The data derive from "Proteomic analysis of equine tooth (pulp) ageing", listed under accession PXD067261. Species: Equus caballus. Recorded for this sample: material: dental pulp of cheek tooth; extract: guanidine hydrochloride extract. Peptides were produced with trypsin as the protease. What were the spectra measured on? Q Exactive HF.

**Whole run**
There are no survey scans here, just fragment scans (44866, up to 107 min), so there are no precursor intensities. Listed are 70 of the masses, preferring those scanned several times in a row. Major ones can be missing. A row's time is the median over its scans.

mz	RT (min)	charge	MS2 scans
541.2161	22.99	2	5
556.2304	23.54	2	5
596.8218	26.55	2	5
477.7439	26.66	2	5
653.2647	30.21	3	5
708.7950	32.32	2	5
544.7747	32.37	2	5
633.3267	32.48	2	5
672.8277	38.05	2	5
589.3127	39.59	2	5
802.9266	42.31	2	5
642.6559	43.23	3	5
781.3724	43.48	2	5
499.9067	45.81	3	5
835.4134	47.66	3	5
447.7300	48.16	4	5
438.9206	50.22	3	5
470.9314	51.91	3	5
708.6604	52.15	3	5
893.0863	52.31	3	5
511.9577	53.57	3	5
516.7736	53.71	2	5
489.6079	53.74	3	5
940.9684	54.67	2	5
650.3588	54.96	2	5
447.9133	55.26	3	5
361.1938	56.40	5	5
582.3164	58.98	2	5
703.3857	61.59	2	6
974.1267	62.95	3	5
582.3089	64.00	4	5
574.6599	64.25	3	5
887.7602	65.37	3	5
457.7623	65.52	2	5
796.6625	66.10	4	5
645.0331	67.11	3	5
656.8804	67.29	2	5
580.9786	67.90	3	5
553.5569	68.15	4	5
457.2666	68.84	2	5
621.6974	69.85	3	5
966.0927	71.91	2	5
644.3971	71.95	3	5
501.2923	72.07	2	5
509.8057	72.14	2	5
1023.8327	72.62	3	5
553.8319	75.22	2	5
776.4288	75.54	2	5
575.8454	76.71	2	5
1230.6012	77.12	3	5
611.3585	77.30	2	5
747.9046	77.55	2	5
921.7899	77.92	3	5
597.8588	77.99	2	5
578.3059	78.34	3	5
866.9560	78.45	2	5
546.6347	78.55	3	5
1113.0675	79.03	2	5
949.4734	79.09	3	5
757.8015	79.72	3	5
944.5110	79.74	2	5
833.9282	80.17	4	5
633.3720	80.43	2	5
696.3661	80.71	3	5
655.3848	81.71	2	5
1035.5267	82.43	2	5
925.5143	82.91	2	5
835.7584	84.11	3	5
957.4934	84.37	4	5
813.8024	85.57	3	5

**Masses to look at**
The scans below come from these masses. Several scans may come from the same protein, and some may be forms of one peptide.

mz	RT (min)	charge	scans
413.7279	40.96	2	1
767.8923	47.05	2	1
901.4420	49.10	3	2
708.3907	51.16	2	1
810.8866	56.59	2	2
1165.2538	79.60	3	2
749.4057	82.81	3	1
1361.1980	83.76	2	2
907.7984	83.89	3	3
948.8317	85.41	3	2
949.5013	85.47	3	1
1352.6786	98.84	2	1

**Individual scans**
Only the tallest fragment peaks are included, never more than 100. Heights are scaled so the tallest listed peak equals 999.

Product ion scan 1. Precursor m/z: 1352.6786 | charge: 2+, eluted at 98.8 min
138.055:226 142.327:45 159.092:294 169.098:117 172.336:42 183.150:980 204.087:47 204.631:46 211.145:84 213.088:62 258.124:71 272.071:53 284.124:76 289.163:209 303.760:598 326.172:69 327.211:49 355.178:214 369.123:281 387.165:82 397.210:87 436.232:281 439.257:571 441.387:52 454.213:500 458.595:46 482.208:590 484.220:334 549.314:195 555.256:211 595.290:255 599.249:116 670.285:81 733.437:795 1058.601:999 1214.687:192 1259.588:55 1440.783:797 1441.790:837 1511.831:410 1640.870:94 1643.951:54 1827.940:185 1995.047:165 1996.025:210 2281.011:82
Candidate sequences:
  [Gln->pyro-Glu]-QC[Carbamidomethyl]PIIDPAWEAPEGVPIDAIIFGGR	very high
Source protein: Phosphoenolpyruvate carboxykinase [GTP], mitochondrial (PCK2, A0A3Q2GWV9)
Assigned peaks: 1058.601 = y10 | 183.150 = int(PI-CO) | 1441.790 = y14 13C | 1440.783 = y14 | 733.437 = y7 | 482.208 = b4 | 439.257 = int(PIID) | 454.213 = a4 | 1511.831 = y15 | 484.220 = int(PAWE) | 159.092 = imm(W) | 369.123 = b3 | 436.232 = y4 | 595.290 = b5 | 355.178 = int(PAW) | 555.256 = int(PAWEA) | 289.163 = y3 | 549.314 = y5 | 1214.687 = y12 | 1995.047 = y19 | 169.098 = int(PA) | 1640.870 = y16 | 397.210 = int(IDPA) | 211.145 = int(PI) | 387.165 = int(AWE) | 284.124 = int(DPA) | 258.124 = int(AW) | 326.172 = int(IDP) | 213.088 = int(DP) | 272.071 = b2

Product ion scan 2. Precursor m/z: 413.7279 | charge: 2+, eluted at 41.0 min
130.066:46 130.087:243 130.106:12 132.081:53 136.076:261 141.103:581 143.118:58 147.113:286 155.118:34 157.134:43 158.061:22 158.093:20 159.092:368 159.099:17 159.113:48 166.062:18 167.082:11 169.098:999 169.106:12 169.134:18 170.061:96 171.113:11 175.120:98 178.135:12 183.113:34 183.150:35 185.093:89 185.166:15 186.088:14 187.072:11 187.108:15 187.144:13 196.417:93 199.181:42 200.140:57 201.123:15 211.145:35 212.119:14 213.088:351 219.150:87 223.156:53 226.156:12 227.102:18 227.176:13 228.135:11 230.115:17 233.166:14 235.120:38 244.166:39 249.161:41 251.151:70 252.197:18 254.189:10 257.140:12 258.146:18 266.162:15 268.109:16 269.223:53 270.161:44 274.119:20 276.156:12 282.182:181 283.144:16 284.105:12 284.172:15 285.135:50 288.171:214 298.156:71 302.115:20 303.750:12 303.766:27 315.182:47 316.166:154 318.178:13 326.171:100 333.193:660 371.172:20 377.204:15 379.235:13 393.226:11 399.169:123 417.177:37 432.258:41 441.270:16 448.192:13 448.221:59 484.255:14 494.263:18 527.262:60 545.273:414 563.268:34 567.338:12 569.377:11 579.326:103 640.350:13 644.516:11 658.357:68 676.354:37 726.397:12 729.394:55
Candidate sequences:
  PALPDWK	very high
Source protein: Phosphoenolpyruvate carboxykinase [GTP], mitochondrial (PCK2, A0A3Q2GWV9)
Assigned peaks: 169.098 = b2 | 333.193 = y2 | 141.103 = a2 | 545.273 = y4 | 159.092 = imm(W) | 213.088 = int(PD) | 147.113 = y1 | 130.087 = y1-NH3 | 282.182 = b3 | 316.166 = y2-NH3 | 399.169 = int(PDW) | 326.171 = int(LPD) | 185.093 = int(PD-CO) | 658.357 = y5 | 527.262 = y4-H2O | 448.221 = y3 | 729.394 = y6 | 315.182 = y2-H2O | 211.145 = int(LP) | 183.150 = int(LP-CO) | 302.115 = int(DW) | 274.119 = int(DW-CO) | 494.263 = b5 | 640.350 = y5-H2O | 379.235 = b4 | 254.189 = a3

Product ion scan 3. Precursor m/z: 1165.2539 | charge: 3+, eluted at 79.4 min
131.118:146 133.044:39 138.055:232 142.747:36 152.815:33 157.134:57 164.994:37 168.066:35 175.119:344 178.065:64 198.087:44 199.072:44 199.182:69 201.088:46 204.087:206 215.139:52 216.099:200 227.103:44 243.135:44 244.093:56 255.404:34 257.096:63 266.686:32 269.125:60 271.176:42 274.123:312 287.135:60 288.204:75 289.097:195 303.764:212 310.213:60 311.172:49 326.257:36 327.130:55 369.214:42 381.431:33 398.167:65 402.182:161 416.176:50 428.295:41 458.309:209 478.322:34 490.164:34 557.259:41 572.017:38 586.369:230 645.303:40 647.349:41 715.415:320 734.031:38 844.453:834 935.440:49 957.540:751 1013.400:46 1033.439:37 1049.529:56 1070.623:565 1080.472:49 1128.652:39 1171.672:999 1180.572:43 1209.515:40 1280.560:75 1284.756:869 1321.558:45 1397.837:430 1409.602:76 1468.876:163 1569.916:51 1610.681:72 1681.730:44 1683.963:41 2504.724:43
Candidate sequences:
  LC[Carbamidomethyl]QPEGIHIC[Carbamidomethyl]DGTEAENTAILTLLEEQGLIR	very high
Source protein: Phosphoenolpyruvate carboxykinase [GTP], mitochondrial (PCK2, A0A3Q2GWV9)
Assigned peaks: 1171.672 = y10 | 1284.756 = y11 | 844.453 = y7 | 957.540 = y8 | 1070.623 = y9 | 1397.837 = y12 | 175.119 = y1 | 715.415 = y6 | 274.123 = b2 | 586.369 = y5 | 458.309 = y4 | 216.099 = int(NT) | 289.097 = int(C[Carbamidomethyl]Q) | 1468.876 = y13 | 402.182 = b3 | 288.204 = y2 | 269.125 = int(NTA-H2O) | 287.135 = int(NTA) | 244.093 = int(EN) | 215.139 = int(LT) | 1569.916 = y14 | 416.176 = int(AENT) | 935.440 = b8 | 201.088 = int(EA) | 243.135 = int(LE) | 1681.730 = b15 | 227.103 = int(PE) | 198.087 = int(NT-H2O) | 271.176 = y2-NH3 | 1683.963 = y15 | 647.349 = int(PEGIHI) | 133.044 = imm(C(cam))

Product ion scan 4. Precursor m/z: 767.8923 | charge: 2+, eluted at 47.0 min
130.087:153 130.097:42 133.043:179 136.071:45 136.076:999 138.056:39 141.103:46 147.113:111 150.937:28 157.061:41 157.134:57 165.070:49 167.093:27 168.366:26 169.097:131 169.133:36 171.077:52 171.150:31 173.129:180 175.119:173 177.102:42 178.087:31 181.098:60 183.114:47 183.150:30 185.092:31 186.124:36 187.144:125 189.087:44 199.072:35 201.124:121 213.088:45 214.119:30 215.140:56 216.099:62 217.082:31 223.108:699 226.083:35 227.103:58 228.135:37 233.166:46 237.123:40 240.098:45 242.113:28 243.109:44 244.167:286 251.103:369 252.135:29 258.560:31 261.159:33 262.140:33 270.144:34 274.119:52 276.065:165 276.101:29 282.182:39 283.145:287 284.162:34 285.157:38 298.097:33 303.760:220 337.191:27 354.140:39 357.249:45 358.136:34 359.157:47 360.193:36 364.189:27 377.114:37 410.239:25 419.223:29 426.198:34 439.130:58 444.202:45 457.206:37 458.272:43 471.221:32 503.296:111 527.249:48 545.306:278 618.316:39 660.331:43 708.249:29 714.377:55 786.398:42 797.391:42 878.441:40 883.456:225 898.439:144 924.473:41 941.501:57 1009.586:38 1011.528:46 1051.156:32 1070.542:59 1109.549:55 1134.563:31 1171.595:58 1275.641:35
Candidate sequences:
  SYLTEQVNQDLPK	very high
Source protein: Phosphoenolpyruvate carboxykinase [GTP], mitochondrial (PCK2, A0A3Q2GWV9)
Assigned peaks: 136.076 = imm(Y) | 223.108 = a2 | 251.103 = b2 | 244.167 = y2 | 130.087 = y1-NH3 | 147.113 = y1 | 1070.542 = y9 | 1171.595 = y10 | 941.501 = y8 | 714.377 = y6 | 359.157 = int(TEQ) | 357.249 = y3 | 924.473 = y8-NH3 | 457.206 = int(VNQD) | 358.136 = int(NQD) | 471.221 = int(EQVN) | 364.189 = b3

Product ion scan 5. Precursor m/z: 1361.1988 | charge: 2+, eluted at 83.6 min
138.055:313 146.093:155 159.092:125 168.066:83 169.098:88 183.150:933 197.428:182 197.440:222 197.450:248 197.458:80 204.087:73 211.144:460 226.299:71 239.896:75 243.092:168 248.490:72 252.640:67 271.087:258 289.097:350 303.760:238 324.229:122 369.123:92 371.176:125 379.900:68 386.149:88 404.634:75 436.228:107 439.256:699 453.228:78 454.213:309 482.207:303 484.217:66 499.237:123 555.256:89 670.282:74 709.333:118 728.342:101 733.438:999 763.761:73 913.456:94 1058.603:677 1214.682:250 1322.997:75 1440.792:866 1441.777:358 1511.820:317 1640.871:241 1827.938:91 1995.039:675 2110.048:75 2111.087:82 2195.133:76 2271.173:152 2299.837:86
Against scan 1, this peptide measures about 17.04 Da heavier. Recurring here: scan 1's y4, y7, y10, y12, y14, y15, y16 and y19. Shifted by that mass: scan 1's b4 to 499.237.
Candidate sequences:
  QC[Carbamidomethyl]PIIDPAWEAPEGVPIDAIIFGGR	very high
Source protein: Phosphoenolpyruvate carboxykinase [GTP], mitochondrial (PCK2, A0A3Q2GWV9)
Assigned peaks: 733.438 = y7 | 183.150 = int(PI-CO) | 1440.792 = y14 | 439.256 = int(PIID) | 1058.603 = y10 | 1995.039 = y19 | 211.144 = int(PI) | 289.097 = b2 | 1511.820 = y15 | 482.207 = b4-NH3 | 271.087 = b2-H2O | 1214.682 = y12 | 1640.871 = y16 | 159.092 = imm(W) | 371.176 = int(C[Carbamidomethyl]PI) | 499.237 = b4 | 324.229 = int(PII) | 709.333 = b6-H2O | 436.228 = y4 | 369.123 = b3-NH3 | 555.256 = int(PAWEA) | 169.098 = int(PA) | 386.149 = b3 | 2110.048 = y20 | 484.217 = int(PAWE)

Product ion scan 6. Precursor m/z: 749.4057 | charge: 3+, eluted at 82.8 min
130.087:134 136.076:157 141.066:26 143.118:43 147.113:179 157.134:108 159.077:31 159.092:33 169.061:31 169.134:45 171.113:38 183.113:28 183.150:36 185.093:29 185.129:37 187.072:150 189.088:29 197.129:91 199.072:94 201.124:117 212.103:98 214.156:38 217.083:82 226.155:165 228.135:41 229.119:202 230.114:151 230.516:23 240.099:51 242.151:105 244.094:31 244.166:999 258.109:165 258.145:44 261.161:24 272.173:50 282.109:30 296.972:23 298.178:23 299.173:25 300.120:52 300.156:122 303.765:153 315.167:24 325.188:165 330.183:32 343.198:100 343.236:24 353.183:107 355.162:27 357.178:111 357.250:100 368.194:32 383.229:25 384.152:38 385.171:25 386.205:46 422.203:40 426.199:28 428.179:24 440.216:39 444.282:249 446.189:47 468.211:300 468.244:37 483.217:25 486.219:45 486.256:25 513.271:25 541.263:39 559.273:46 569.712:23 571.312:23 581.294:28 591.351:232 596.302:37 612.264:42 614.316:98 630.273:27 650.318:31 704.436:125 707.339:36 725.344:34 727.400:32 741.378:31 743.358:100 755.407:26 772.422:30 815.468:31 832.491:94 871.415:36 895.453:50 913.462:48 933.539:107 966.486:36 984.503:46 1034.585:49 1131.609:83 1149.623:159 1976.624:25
Candidate sequences:
  EGALDLSGLGAIDTTQLFSLPK	very high
Source protein: Phosphoenolpyruvate carboxykinase [GTP], mitochondrial (PCK2, A0A3Q2GWV9)
Assigned peaks: 244.166 = y2 | 468.211 = b5-H2O | 444.282 = y4 | 591.351 = y5 | 229.119 = int(LD) | 147.113 = y1 | 226.155 = y2-H2O | 325.188 = int(TQL-H2O) | 258.109 = b3 | 1149.623 = y10 | 230.114 = a3 | 187.072 = b2 | 130.087 = y1-NH3 | 704.436 = y6 | 300.156 = int(ALD) | 201.124 = int(LS) | 357.178 = int(GALD) | 157.134 = int(AL-CO) | 353.183 = b4-H2O | 933.539 = y8 | 242.151 = int(QL) | 743.358 = b8 | 357.250 = y3 | 343.198 = int(TQL) | 832.491 = y7 | 199.072 = int(DT-H2O) | 1131.609 = y10-H2O | 217.083 = int(DT) | 240.099 = b3-H2O | 895.453 = b10-H2O | 1034.585 = y9 | 913.462 = b10 | 446.189 = int(DTTQ) | 984.503 = b11 | 486.219 = b5 | 258.145 = int(LSG) | 143.118 = int(GL-CO) | 228.135 = int(GLG) | 171.113 = int(GL) | 214.156 = int(QL-CO) | 185.129 = int(AL) | 966.486 = b11-H2O | 725.344 = b8-H2O | 815.468 = y7-NH3 | 159.077 = a2 | 169.061 = b2-H2O | 772.422 = y15-NH3++ | 189.088 = int(DT-CO) | 183.113 = int(LS-H2O) | 581.294 = b6-H2O | 299.173 = int(GLGA) | 261.161 = int(LF) | 315.167 = int(SGLG) | 298.178 = int(SLP)

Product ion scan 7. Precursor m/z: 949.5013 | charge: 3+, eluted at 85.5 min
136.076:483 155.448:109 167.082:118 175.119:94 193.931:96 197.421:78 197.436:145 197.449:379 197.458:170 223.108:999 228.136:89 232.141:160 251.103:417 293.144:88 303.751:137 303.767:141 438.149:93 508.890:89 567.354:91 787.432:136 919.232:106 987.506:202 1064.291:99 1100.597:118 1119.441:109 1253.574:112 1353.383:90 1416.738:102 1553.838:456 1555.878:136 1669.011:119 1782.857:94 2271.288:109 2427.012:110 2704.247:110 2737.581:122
Candidate sequences:
  SYLTEQVNQDLPKQ[Deamidated]VLAELEALEGR via the M+2 peak	low
  SYLTEQVNQDLPKQVLAELEALEGR via the M+3 peak	very low
  SYLTEQVN[Deamidated]QDLPKQVLAELEALEGR via the M+2 peak	very low
The 1 Da shift has two readings: isotope or deamidation.
Source protein: Phosphoenolpyruvate carboxykinase [GTP], mitochondrial (PCK2, A0A3Q2GWV9), if the peptide is right
Assigned peaks, assuming the first: 223.108 = a2 | 136.076 = imm(Y) | 251.103 = b2 | 987.506 = y9 | 232.141 = y2 | 787.432 = y7 | 1100.597 = y10 | 175.119 = y1 | 567.354 = int(PKQ[Deamidated]VL) | 228.136 = int(QV)

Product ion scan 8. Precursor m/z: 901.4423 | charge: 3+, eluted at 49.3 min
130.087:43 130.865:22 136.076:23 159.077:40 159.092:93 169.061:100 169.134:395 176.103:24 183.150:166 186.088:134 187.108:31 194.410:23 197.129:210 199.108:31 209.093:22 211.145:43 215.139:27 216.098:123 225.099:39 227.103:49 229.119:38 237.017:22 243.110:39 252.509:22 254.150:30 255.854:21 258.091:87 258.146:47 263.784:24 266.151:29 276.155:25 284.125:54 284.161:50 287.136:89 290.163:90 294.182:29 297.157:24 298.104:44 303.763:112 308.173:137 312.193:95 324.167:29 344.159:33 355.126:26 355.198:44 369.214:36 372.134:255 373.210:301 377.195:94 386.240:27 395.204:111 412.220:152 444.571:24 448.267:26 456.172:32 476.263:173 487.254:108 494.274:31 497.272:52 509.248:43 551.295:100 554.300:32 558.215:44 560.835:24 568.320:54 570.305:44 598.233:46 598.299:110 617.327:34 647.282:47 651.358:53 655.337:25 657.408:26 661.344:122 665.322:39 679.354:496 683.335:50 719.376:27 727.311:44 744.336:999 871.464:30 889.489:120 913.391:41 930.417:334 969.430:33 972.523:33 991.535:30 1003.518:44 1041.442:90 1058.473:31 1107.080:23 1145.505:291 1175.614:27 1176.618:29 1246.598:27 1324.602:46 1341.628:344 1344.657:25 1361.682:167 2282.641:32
Candidate sequences:
  GLHSVGQPLTGQGEPVSQWPC[Carbamidomethyl]NPEK	very high
Source protein: Phosphoenolpyruvate carboxykinase [GTP], mitochondrial (PCK2, A0A3Q2GWV9)
Assigned peaks: 744.336 = y6 | 679.354 = b7 | 169.134 = int(PV-CO) | 1341.628 = y11 | 930.417 = y7 | 373.210 = y3 | 1145.505 = y9 | 372.134 = int(PC[Carbamidomethyl]N) | 197.129 = int(PV) | 476.263 = b5-H2O | 1361.682 = b14 | 183.150 = int(PL-CO) | 412.220 = int(PVSQ) | 308.173 = b3 | 186.088 = int(GQ) | 216.098 = int(SQ) | 661.344 = b7-H2O | 889.489 = b9 | 395.204 = b4 | 598.299 = int(PVSQW) | 487.254 = y4 | 551.295 = b6 | 312.193 = int(PLT) | 377.195 = b4-H2O | 159.092 = imm(W) | 1041.442 = y8-NH3 | 290.163 = b3-H2O | 287.136 = int(TGQ) | 258.091 = int(PC[Carbamidomethyl]) | 284.125 = int(GEP) | 651.358 = a7 | 497.272 = int(PLTGQ) | 284.161 = int(PVS) | 227.103 = int(EP) | 258.146 = y2-H2O | 647.282 = y5 | 598.233 = int(PC[Carbamidomethyl]NPE) | 1324.602 = y11-NH3 | 727.311 = y6-NH3 | 355.198 = y3-H2O | 558.215 = int(WPC[Carbamidomethyl]N) | 130.087 = y1-NH3 | 211.145 = int(PL) | 913.391 = y7-NH3 | 159.077 = int(TG) | 243.110 = int(GQG) | 225.099 = int(HS) | 369.214 = int(PLTG) | 972.523 = b10-H2O | 344.159 = int(TGQG) | 187.108 = y3++ | 1058.473 = y8 | 494.274 = b5 | 199.108 = int(EP-CO) | 324.167 = int(HSV) | 266.151 = int(PVS-H2O) | 294.182 = int(PLT-H2O) | 1176.618 = b12 13C | 215.139 = int(LT) | 1175.614 = b12 | 1344.657 = b14-NH3 | 276.155 = y2 | 209.093 = int(EP-H2O)

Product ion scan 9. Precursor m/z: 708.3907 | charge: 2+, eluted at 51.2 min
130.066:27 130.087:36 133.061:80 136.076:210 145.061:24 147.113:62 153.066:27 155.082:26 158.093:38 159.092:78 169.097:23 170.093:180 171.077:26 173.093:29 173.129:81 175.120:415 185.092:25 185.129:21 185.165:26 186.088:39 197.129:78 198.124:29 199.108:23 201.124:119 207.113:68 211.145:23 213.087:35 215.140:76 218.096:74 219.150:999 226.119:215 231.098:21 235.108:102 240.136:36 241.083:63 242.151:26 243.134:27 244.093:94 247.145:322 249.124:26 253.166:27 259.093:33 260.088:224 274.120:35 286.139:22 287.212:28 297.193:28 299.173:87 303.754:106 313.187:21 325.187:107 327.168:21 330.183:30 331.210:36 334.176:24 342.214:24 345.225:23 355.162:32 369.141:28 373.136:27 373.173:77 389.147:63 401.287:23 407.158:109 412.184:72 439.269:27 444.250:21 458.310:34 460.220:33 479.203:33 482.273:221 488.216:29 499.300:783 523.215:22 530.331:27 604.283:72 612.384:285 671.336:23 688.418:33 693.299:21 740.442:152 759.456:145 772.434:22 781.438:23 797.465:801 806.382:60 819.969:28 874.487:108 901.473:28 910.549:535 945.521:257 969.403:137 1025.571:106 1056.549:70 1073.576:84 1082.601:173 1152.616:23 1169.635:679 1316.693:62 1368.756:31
Candidate sequences:
  VFSGDLGQLPAGVR	very high
Source protein: Phosphoenolpyruvate carboxykinase [GTP], mitochondrial (PCK2, A0A3Q2GWV9)
Assigned peaks: 219.150 = a2 | 797.465 = y8 | 499.300 = y5 | 1169.635 = y12 | 910.549 = y9 | 175.120 = y1 | 247.145 = b2 | 612.384 = y6 | 260.088 = int(SGD) | 482.273 = y5-NH3 | 226.119 = int(PAG) | 1082.601 = y11 | 740.442 = y7 | 407.158 = int(FSGD) | 325.187 = int(PAGV) | 1025.571 = y10 | 235.108 = int(FS) | 299.173 = int(LGQ) | 373.173 = int(SGDL) | 207.113 = int(FS-CO) | 1316.693 = y13 | 186.088 = int(GQ) | 158.093 = y1-NH3 | 331.210 = y3 | 488.216 = b5-H2O | 242.151 = int(QL) | 334.176 = b3 | 145.061 = int(SG) | 169.097 = int(PA) | 211.145 = int(LP) | 286.139 = int(GDL)

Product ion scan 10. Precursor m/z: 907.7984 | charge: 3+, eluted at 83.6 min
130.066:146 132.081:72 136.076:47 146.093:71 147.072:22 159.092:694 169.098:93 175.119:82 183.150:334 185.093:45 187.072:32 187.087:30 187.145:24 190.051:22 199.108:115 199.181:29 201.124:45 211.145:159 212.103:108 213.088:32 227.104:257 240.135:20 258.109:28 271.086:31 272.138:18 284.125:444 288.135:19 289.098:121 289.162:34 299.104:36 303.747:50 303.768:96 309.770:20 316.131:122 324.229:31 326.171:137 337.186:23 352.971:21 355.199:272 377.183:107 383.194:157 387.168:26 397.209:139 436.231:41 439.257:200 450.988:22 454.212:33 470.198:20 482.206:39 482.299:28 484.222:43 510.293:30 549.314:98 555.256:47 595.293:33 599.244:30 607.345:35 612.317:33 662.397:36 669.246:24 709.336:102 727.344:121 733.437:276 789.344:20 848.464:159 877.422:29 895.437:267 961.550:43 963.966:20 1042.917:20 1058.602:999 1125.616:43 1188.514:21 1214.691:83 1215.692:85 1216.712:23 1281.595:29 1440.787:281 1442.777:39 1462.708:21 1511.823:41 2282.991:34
Same neutral mass as scan 5, at another charge and at about the same time. Recurring here: that scan's b2, y4, y7, y10, y12, y14 and y15.
Candidate sequences:
  QC[Carbamidomethyl]PIIDPAWEAPEGVPIDAIIFGGR	very high
Source protein: Phosphoenolpyruvate carboxykinase [GTP], mitochondrial (PCK2, A0A3Q2GWV9)
Assigned peaks: 1058.602 = y10 | 159.092 = imm(W) | 284.125 = int(DPA) | 183.150 = int(PI-CO) | 1440.787 = y14 | 733.437 = y7 | 895.437 = b8 | 227.104 = int(PE) | 439.257 = int(PIID) | 211.145 = int(PI) | 848.464 = y8 | 383.194 = int(PEGV) | 397.209 = int(IDPA) | 326.171 = int(IDP) | 316.131 = int(WE) | 289.098 = b2 | 727.344 = b6 | 199.108 = int(PE-CO) | 709.336 = b6-H2O | 549.314 = y5 | 169.098 = int(PA) | 1215.692 = y12 13C | 1214.691 = y12 | 175.119 = y1 | 555.256 = int(PAWEA) | 185.093 = int(DP-CO) | 961.550 = y9 | 484.222 = int(PAWE) | 1511.823 = y15 | 436.231 = y4 | 482.206 = b4-NH3 | 662.397 = y6 | 607.345 = int(PIIDPA) | 289.162 = y3 | 595.293 = b5-NH3 | 612.317 = b5 | 213.088 = int(DP) | 187.072 = int(EG) | 324.229 = int(PII) | 271.086 = b2-H2O | 510.293 = int(PIDAI) | 1281.595 = b11 | 877.422 = b8-H2O | 387.168 = int(AWE) | 288.135 = int(WE-CO) | 272.138 = y3-NH3

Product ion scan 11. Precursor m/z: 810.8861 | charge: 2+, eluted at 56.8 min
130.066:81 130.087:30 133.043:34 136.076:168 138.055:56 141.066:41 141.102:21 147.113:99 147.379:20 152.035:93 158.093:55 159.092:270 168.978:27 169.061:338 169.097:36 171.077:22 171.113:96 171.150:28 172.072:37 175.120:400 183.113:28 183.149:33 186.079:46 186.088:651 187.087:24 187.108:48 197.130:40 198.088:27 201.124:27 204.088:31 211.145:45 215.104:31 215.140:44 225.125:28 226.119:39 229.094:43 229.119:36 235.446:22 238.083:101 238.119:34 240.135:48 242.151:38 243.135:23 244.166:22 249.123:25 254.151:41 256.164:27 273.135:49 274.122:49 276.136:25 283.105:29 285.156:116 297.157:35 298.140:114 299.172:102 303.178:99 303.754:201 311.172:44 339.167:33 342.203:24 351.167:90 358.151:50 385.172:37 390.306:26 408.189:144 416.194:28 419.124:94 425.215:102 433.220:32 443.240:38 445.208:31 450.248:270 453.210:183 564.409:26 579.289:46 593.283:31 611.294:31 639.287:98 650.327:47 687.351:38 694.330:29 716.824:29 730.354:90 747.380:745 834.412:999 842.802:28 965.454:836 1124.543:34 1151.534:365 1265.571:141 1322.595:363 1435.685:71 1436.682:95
Candidate sequences:
  GQLGNWMSPAEFQR	very high
Source protein: Phosphoenolpyruvate carboxykinase [GTP], mitochondrial (PCK2, A0A3Q2GWV9)
Assigned peaks: 834.412 = y7 | 965.454 = y8 | 747.380 = y6 | 186.088 = b2 | 175.120 = y1 | 1151.534 = y9 | 1322.595 = y11 | 169.061 = b2-NH3 | 159.092 = imm(W) | 450.248 = y3 | 453.210 = b5-NH3 | 1265.571 = y10 | 285.156 = int(LGN) | 298.140 = int(PAE) | 299.172 = b3 | 303.178 = y2 | 639.287 = b6-NH3 | 171.113 = int(LG) | 1436.682 = y12 13C | 730.354 = y6-NH3 | 1435.685 = y12 | 158.093 = a2 | 358.151 = int(GNW) | 650.327 = y5 | 579.289 = y4 | 242.151 = int(QL) | 172.072 = int(GN) | 385.172 = int(SPAE) | 169.097 = int(PA) | 339.167 = b4-NH3 | 433.220 = y3-NH3 | 445.208 = int(PAEF) | 276.136 = int(FQ) | 141.102 = int(PA-CO)

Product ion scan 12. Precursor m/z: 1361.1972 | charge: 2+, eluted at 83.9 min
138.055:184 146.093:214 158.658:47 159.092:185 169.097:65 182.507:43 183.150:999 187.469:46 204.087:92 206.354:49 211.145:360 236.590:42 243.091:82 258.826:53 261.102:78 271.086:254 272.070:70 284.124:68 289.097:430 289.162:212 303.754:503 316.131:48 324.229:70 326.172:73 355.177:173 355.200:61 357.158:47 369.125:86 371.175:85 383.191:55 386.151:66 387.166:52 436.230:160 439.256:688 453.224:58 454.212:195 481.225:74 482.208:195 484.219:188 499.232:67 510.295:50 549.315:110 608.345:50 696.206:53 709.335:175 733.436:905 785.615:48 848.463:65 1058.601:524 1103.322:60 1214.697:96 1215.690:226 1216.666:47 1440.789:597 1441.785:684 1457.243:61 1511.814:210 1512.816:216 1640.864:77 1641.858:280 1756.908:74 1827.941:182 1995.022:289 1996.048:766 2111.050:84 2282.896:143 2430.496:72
Same precursor as scan 5 and at about the same time. Recurring here: scan 5's y4, y7, y10, y12, y14, y15, y16 and y19.
Candidate sequences:
  QC[Carbamidomethyl]PIIDPAWEAPEGVPIDAIIFGGR	very high
Source protein: Phosphoenolpyruvate carboxykinase [GTP], mitochondrial (PCK2, A0A3Q2GWV9)
Assigned peaks: 733.436 = y7 | 439.256 = int(PIID) | 1441.785 = y14 13C | 1440.789 = y14 | 1058.601 = y10 | 289.097 = b2 | 1995.022 = y19 | 271.086 = b2-H2O | 1512.816 = y15 13C | 289.162 = y3 | 1511.814 = y15 | 482.208 = b4-NH3 | 484.219 = int(PAWE) | 159.092 = imm(W) | 709.335 = b6-H2O | 355.177 = int(PAW) | 436.230 = y4 | 549.315 = y5 | 1214.697 = y12 | 369.125 = b3-NH3 | 371.175 = int(C[Carbamidomethyl]PI) | 261.102 = a2 | 1640.864 = y16 | 481.225 = b4-H2O | 326.172 = int(IDP) | 324.229 = int(PII) | 272.070 = b2-NH3 | 284.124 = int(DPA) | 499.232 = b4 | 386.151 = b3 | 848.463 = y8 | 383.191 = int(PEGV) | 387.166 = int(AWE) | 510.295 = int(PIDAI)

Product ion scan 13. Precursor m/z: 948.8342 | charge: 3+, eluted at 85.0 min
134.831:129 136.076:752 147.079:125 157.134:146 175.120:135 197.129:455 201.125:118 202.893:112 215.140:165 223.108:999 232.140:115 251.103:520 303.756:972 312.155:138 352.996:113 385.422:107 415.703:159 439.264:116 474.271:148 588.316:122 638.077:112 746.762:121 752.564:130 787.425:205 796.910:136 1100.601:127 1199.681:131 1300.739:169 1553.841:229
Candidate sequences:
  SYLTEQVNQDLPKQVLAELEALEGR via the M+1 peak	moderate
  SYLTEQVN[Deamidated]QDLPKQVLAELEALEGR	very low
The 1 Da shift has two readings: isotope or deamidation.
Source protein: Phosphoenolpyruvate carboxykinase [GTP], mitochondrial (PCK2, A0A3Q2GWV9)
Assigned peaks, assuming the first: 223.108 = a2 | 136.076 = imm(Y) | 251.103 = b2 | 197.129 = int(LT-H2O) | 787.425 = y7 | 215.140 = int(LT) | 474.271 = y4 | 175.120 = y1 | 1199.681 = y11 | 1100.601 = y10 | 232.140 = y2

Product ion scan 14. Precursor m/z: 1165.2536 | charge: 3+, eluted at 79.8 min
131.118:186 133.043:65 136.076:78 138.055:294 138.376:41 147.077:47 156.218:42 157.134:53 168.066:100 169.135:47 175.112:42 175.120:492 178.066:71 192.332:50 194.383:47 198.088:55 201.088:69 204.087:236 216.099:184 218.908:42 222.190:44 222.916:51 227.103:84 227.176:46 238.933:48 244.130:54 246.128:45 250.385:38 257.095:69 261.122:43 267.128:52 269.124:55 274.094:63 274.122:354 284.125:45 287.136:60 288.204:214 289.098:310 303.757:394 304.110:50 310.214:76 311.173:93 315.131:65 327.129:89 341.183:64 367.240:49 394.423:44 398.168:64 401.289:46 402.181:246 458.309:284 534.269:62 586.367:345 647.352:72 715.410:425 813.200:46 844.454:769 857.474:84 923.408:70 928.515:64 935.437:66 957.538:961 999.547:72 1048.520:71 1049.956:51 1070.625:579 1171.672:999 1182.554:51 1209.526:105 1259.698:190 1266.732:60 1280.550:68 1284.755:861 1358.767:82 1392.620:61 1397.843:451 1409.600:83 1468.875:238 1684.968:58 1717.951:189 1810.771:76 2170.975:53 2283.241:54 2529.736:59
The same precursor as scan 3 and at about the same time. Recurring here: scan 3's y6, y7, y8, y9, y10, y11, y12 and y13.
Candidate sequences:
  LC[Carbamidomethyl]QPEGIHIC[Carbamidomethyl]DGTEAENTAILTLLEEQGLIR	very high
Source protein: Phosphoenolpyruvate carboxykinase [GTP], mitochondrial (PCK2, A0A3Q2GWV9)
Assigned peaks: 1171.672 = y10 | 957.538 = y8 | 1284.755 = y11 | 844.454 = y7 | 1070.625 = y9 | 175.120 = y1 | 1397.843 = y12 | 715.410 = y6 | 274.122 = b2 | 586.367 = y5 | 289.098 = int(C[Carbamidomethyl]Q) | 458.309 = y4 | 402.181 = b3 | 1468.875 = y13 | 288.204 = y2 | 216.099 = int(NT) | 227.103 = int(PE) | 1810.771 = b16 | 647.352 = int(PEGIHI) | 1048.520 = b9 | 201.088 = int(EA) | 935.437 = b8 | 133.043 = imm(C(cam)) | 315.131 = int(AEN) | 534.269 = int(PEGIH) | 1266.732 = y11-H2O | 287.136 = int(NTA) | 269.124 = int(NTA-H2O) | 198.088 = int(NT-H2O) | 227.176 = int(IL) | 401.289 = y3 | 284.125 = int(PEG) | 246.128 = a2

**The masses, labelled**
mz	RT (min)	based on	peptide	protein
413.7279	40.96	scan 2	PALPDWK	PCK2
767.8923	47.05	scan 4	SYLTEQVNQDLPK	PCK2
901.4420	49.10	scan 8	GLHSVGQPLTGQGEPVSQWPC[Carbamidomethyl]NPEK	PCK2
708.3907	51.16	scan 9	VFSGDLGQLPAGVR	PCK2
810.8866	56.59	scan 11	GQLGNWMSPAEFQR	PCK2
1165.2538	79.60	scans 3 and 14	LC[Carbamidomethyl]QPEGIHIC[Carbamidomethyl]DGTEAENTAILTLLEEQGLIR	PCK2
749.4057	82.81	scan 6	EGALDLSGLGAIDTTQLFSLPK	PCK2
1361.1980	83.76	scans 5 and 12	QC[Carbamidomethyl]PIIDPAWEAPEGVPIDAIIFGGR	PCK2
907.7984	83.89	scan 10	QC[Carbamidomethyl]PIIDPAWEAPEGVPIDAIIFGGR	PCK2
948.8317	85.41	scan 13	SYLTEQVNQDLPKQVLAELEALEGR via the M+1 peak (uncertain)	PCK2
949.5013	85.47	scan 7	SYLTEQVNQDLPKQ[Deamidated]VLAELEALEGR via the M+2 peak (only a guess)	PCK2, if the peptide is right
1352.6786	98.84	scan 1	[Gln->pyro-Glu]-QC[Carbamidomethyl]PIIDPAWEAPEGVPIDAIIFGGR	PCK2

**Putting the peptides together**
- Scans 1, 2, 3, 4, 5, 6, 8, 9, 10, 11, 12, 13 and 14: 9 peptides of Phosphoenolpyruvate carboxykinase [GTP], mitochondrial (PCK2, A0A3Q2GWV9). These scans cover residues 38-51, 60-90, 135-148, 216-240, 322-328, 436-460, 585-606 and 618-642 of its 646 residues. Scan 7 may belong here too.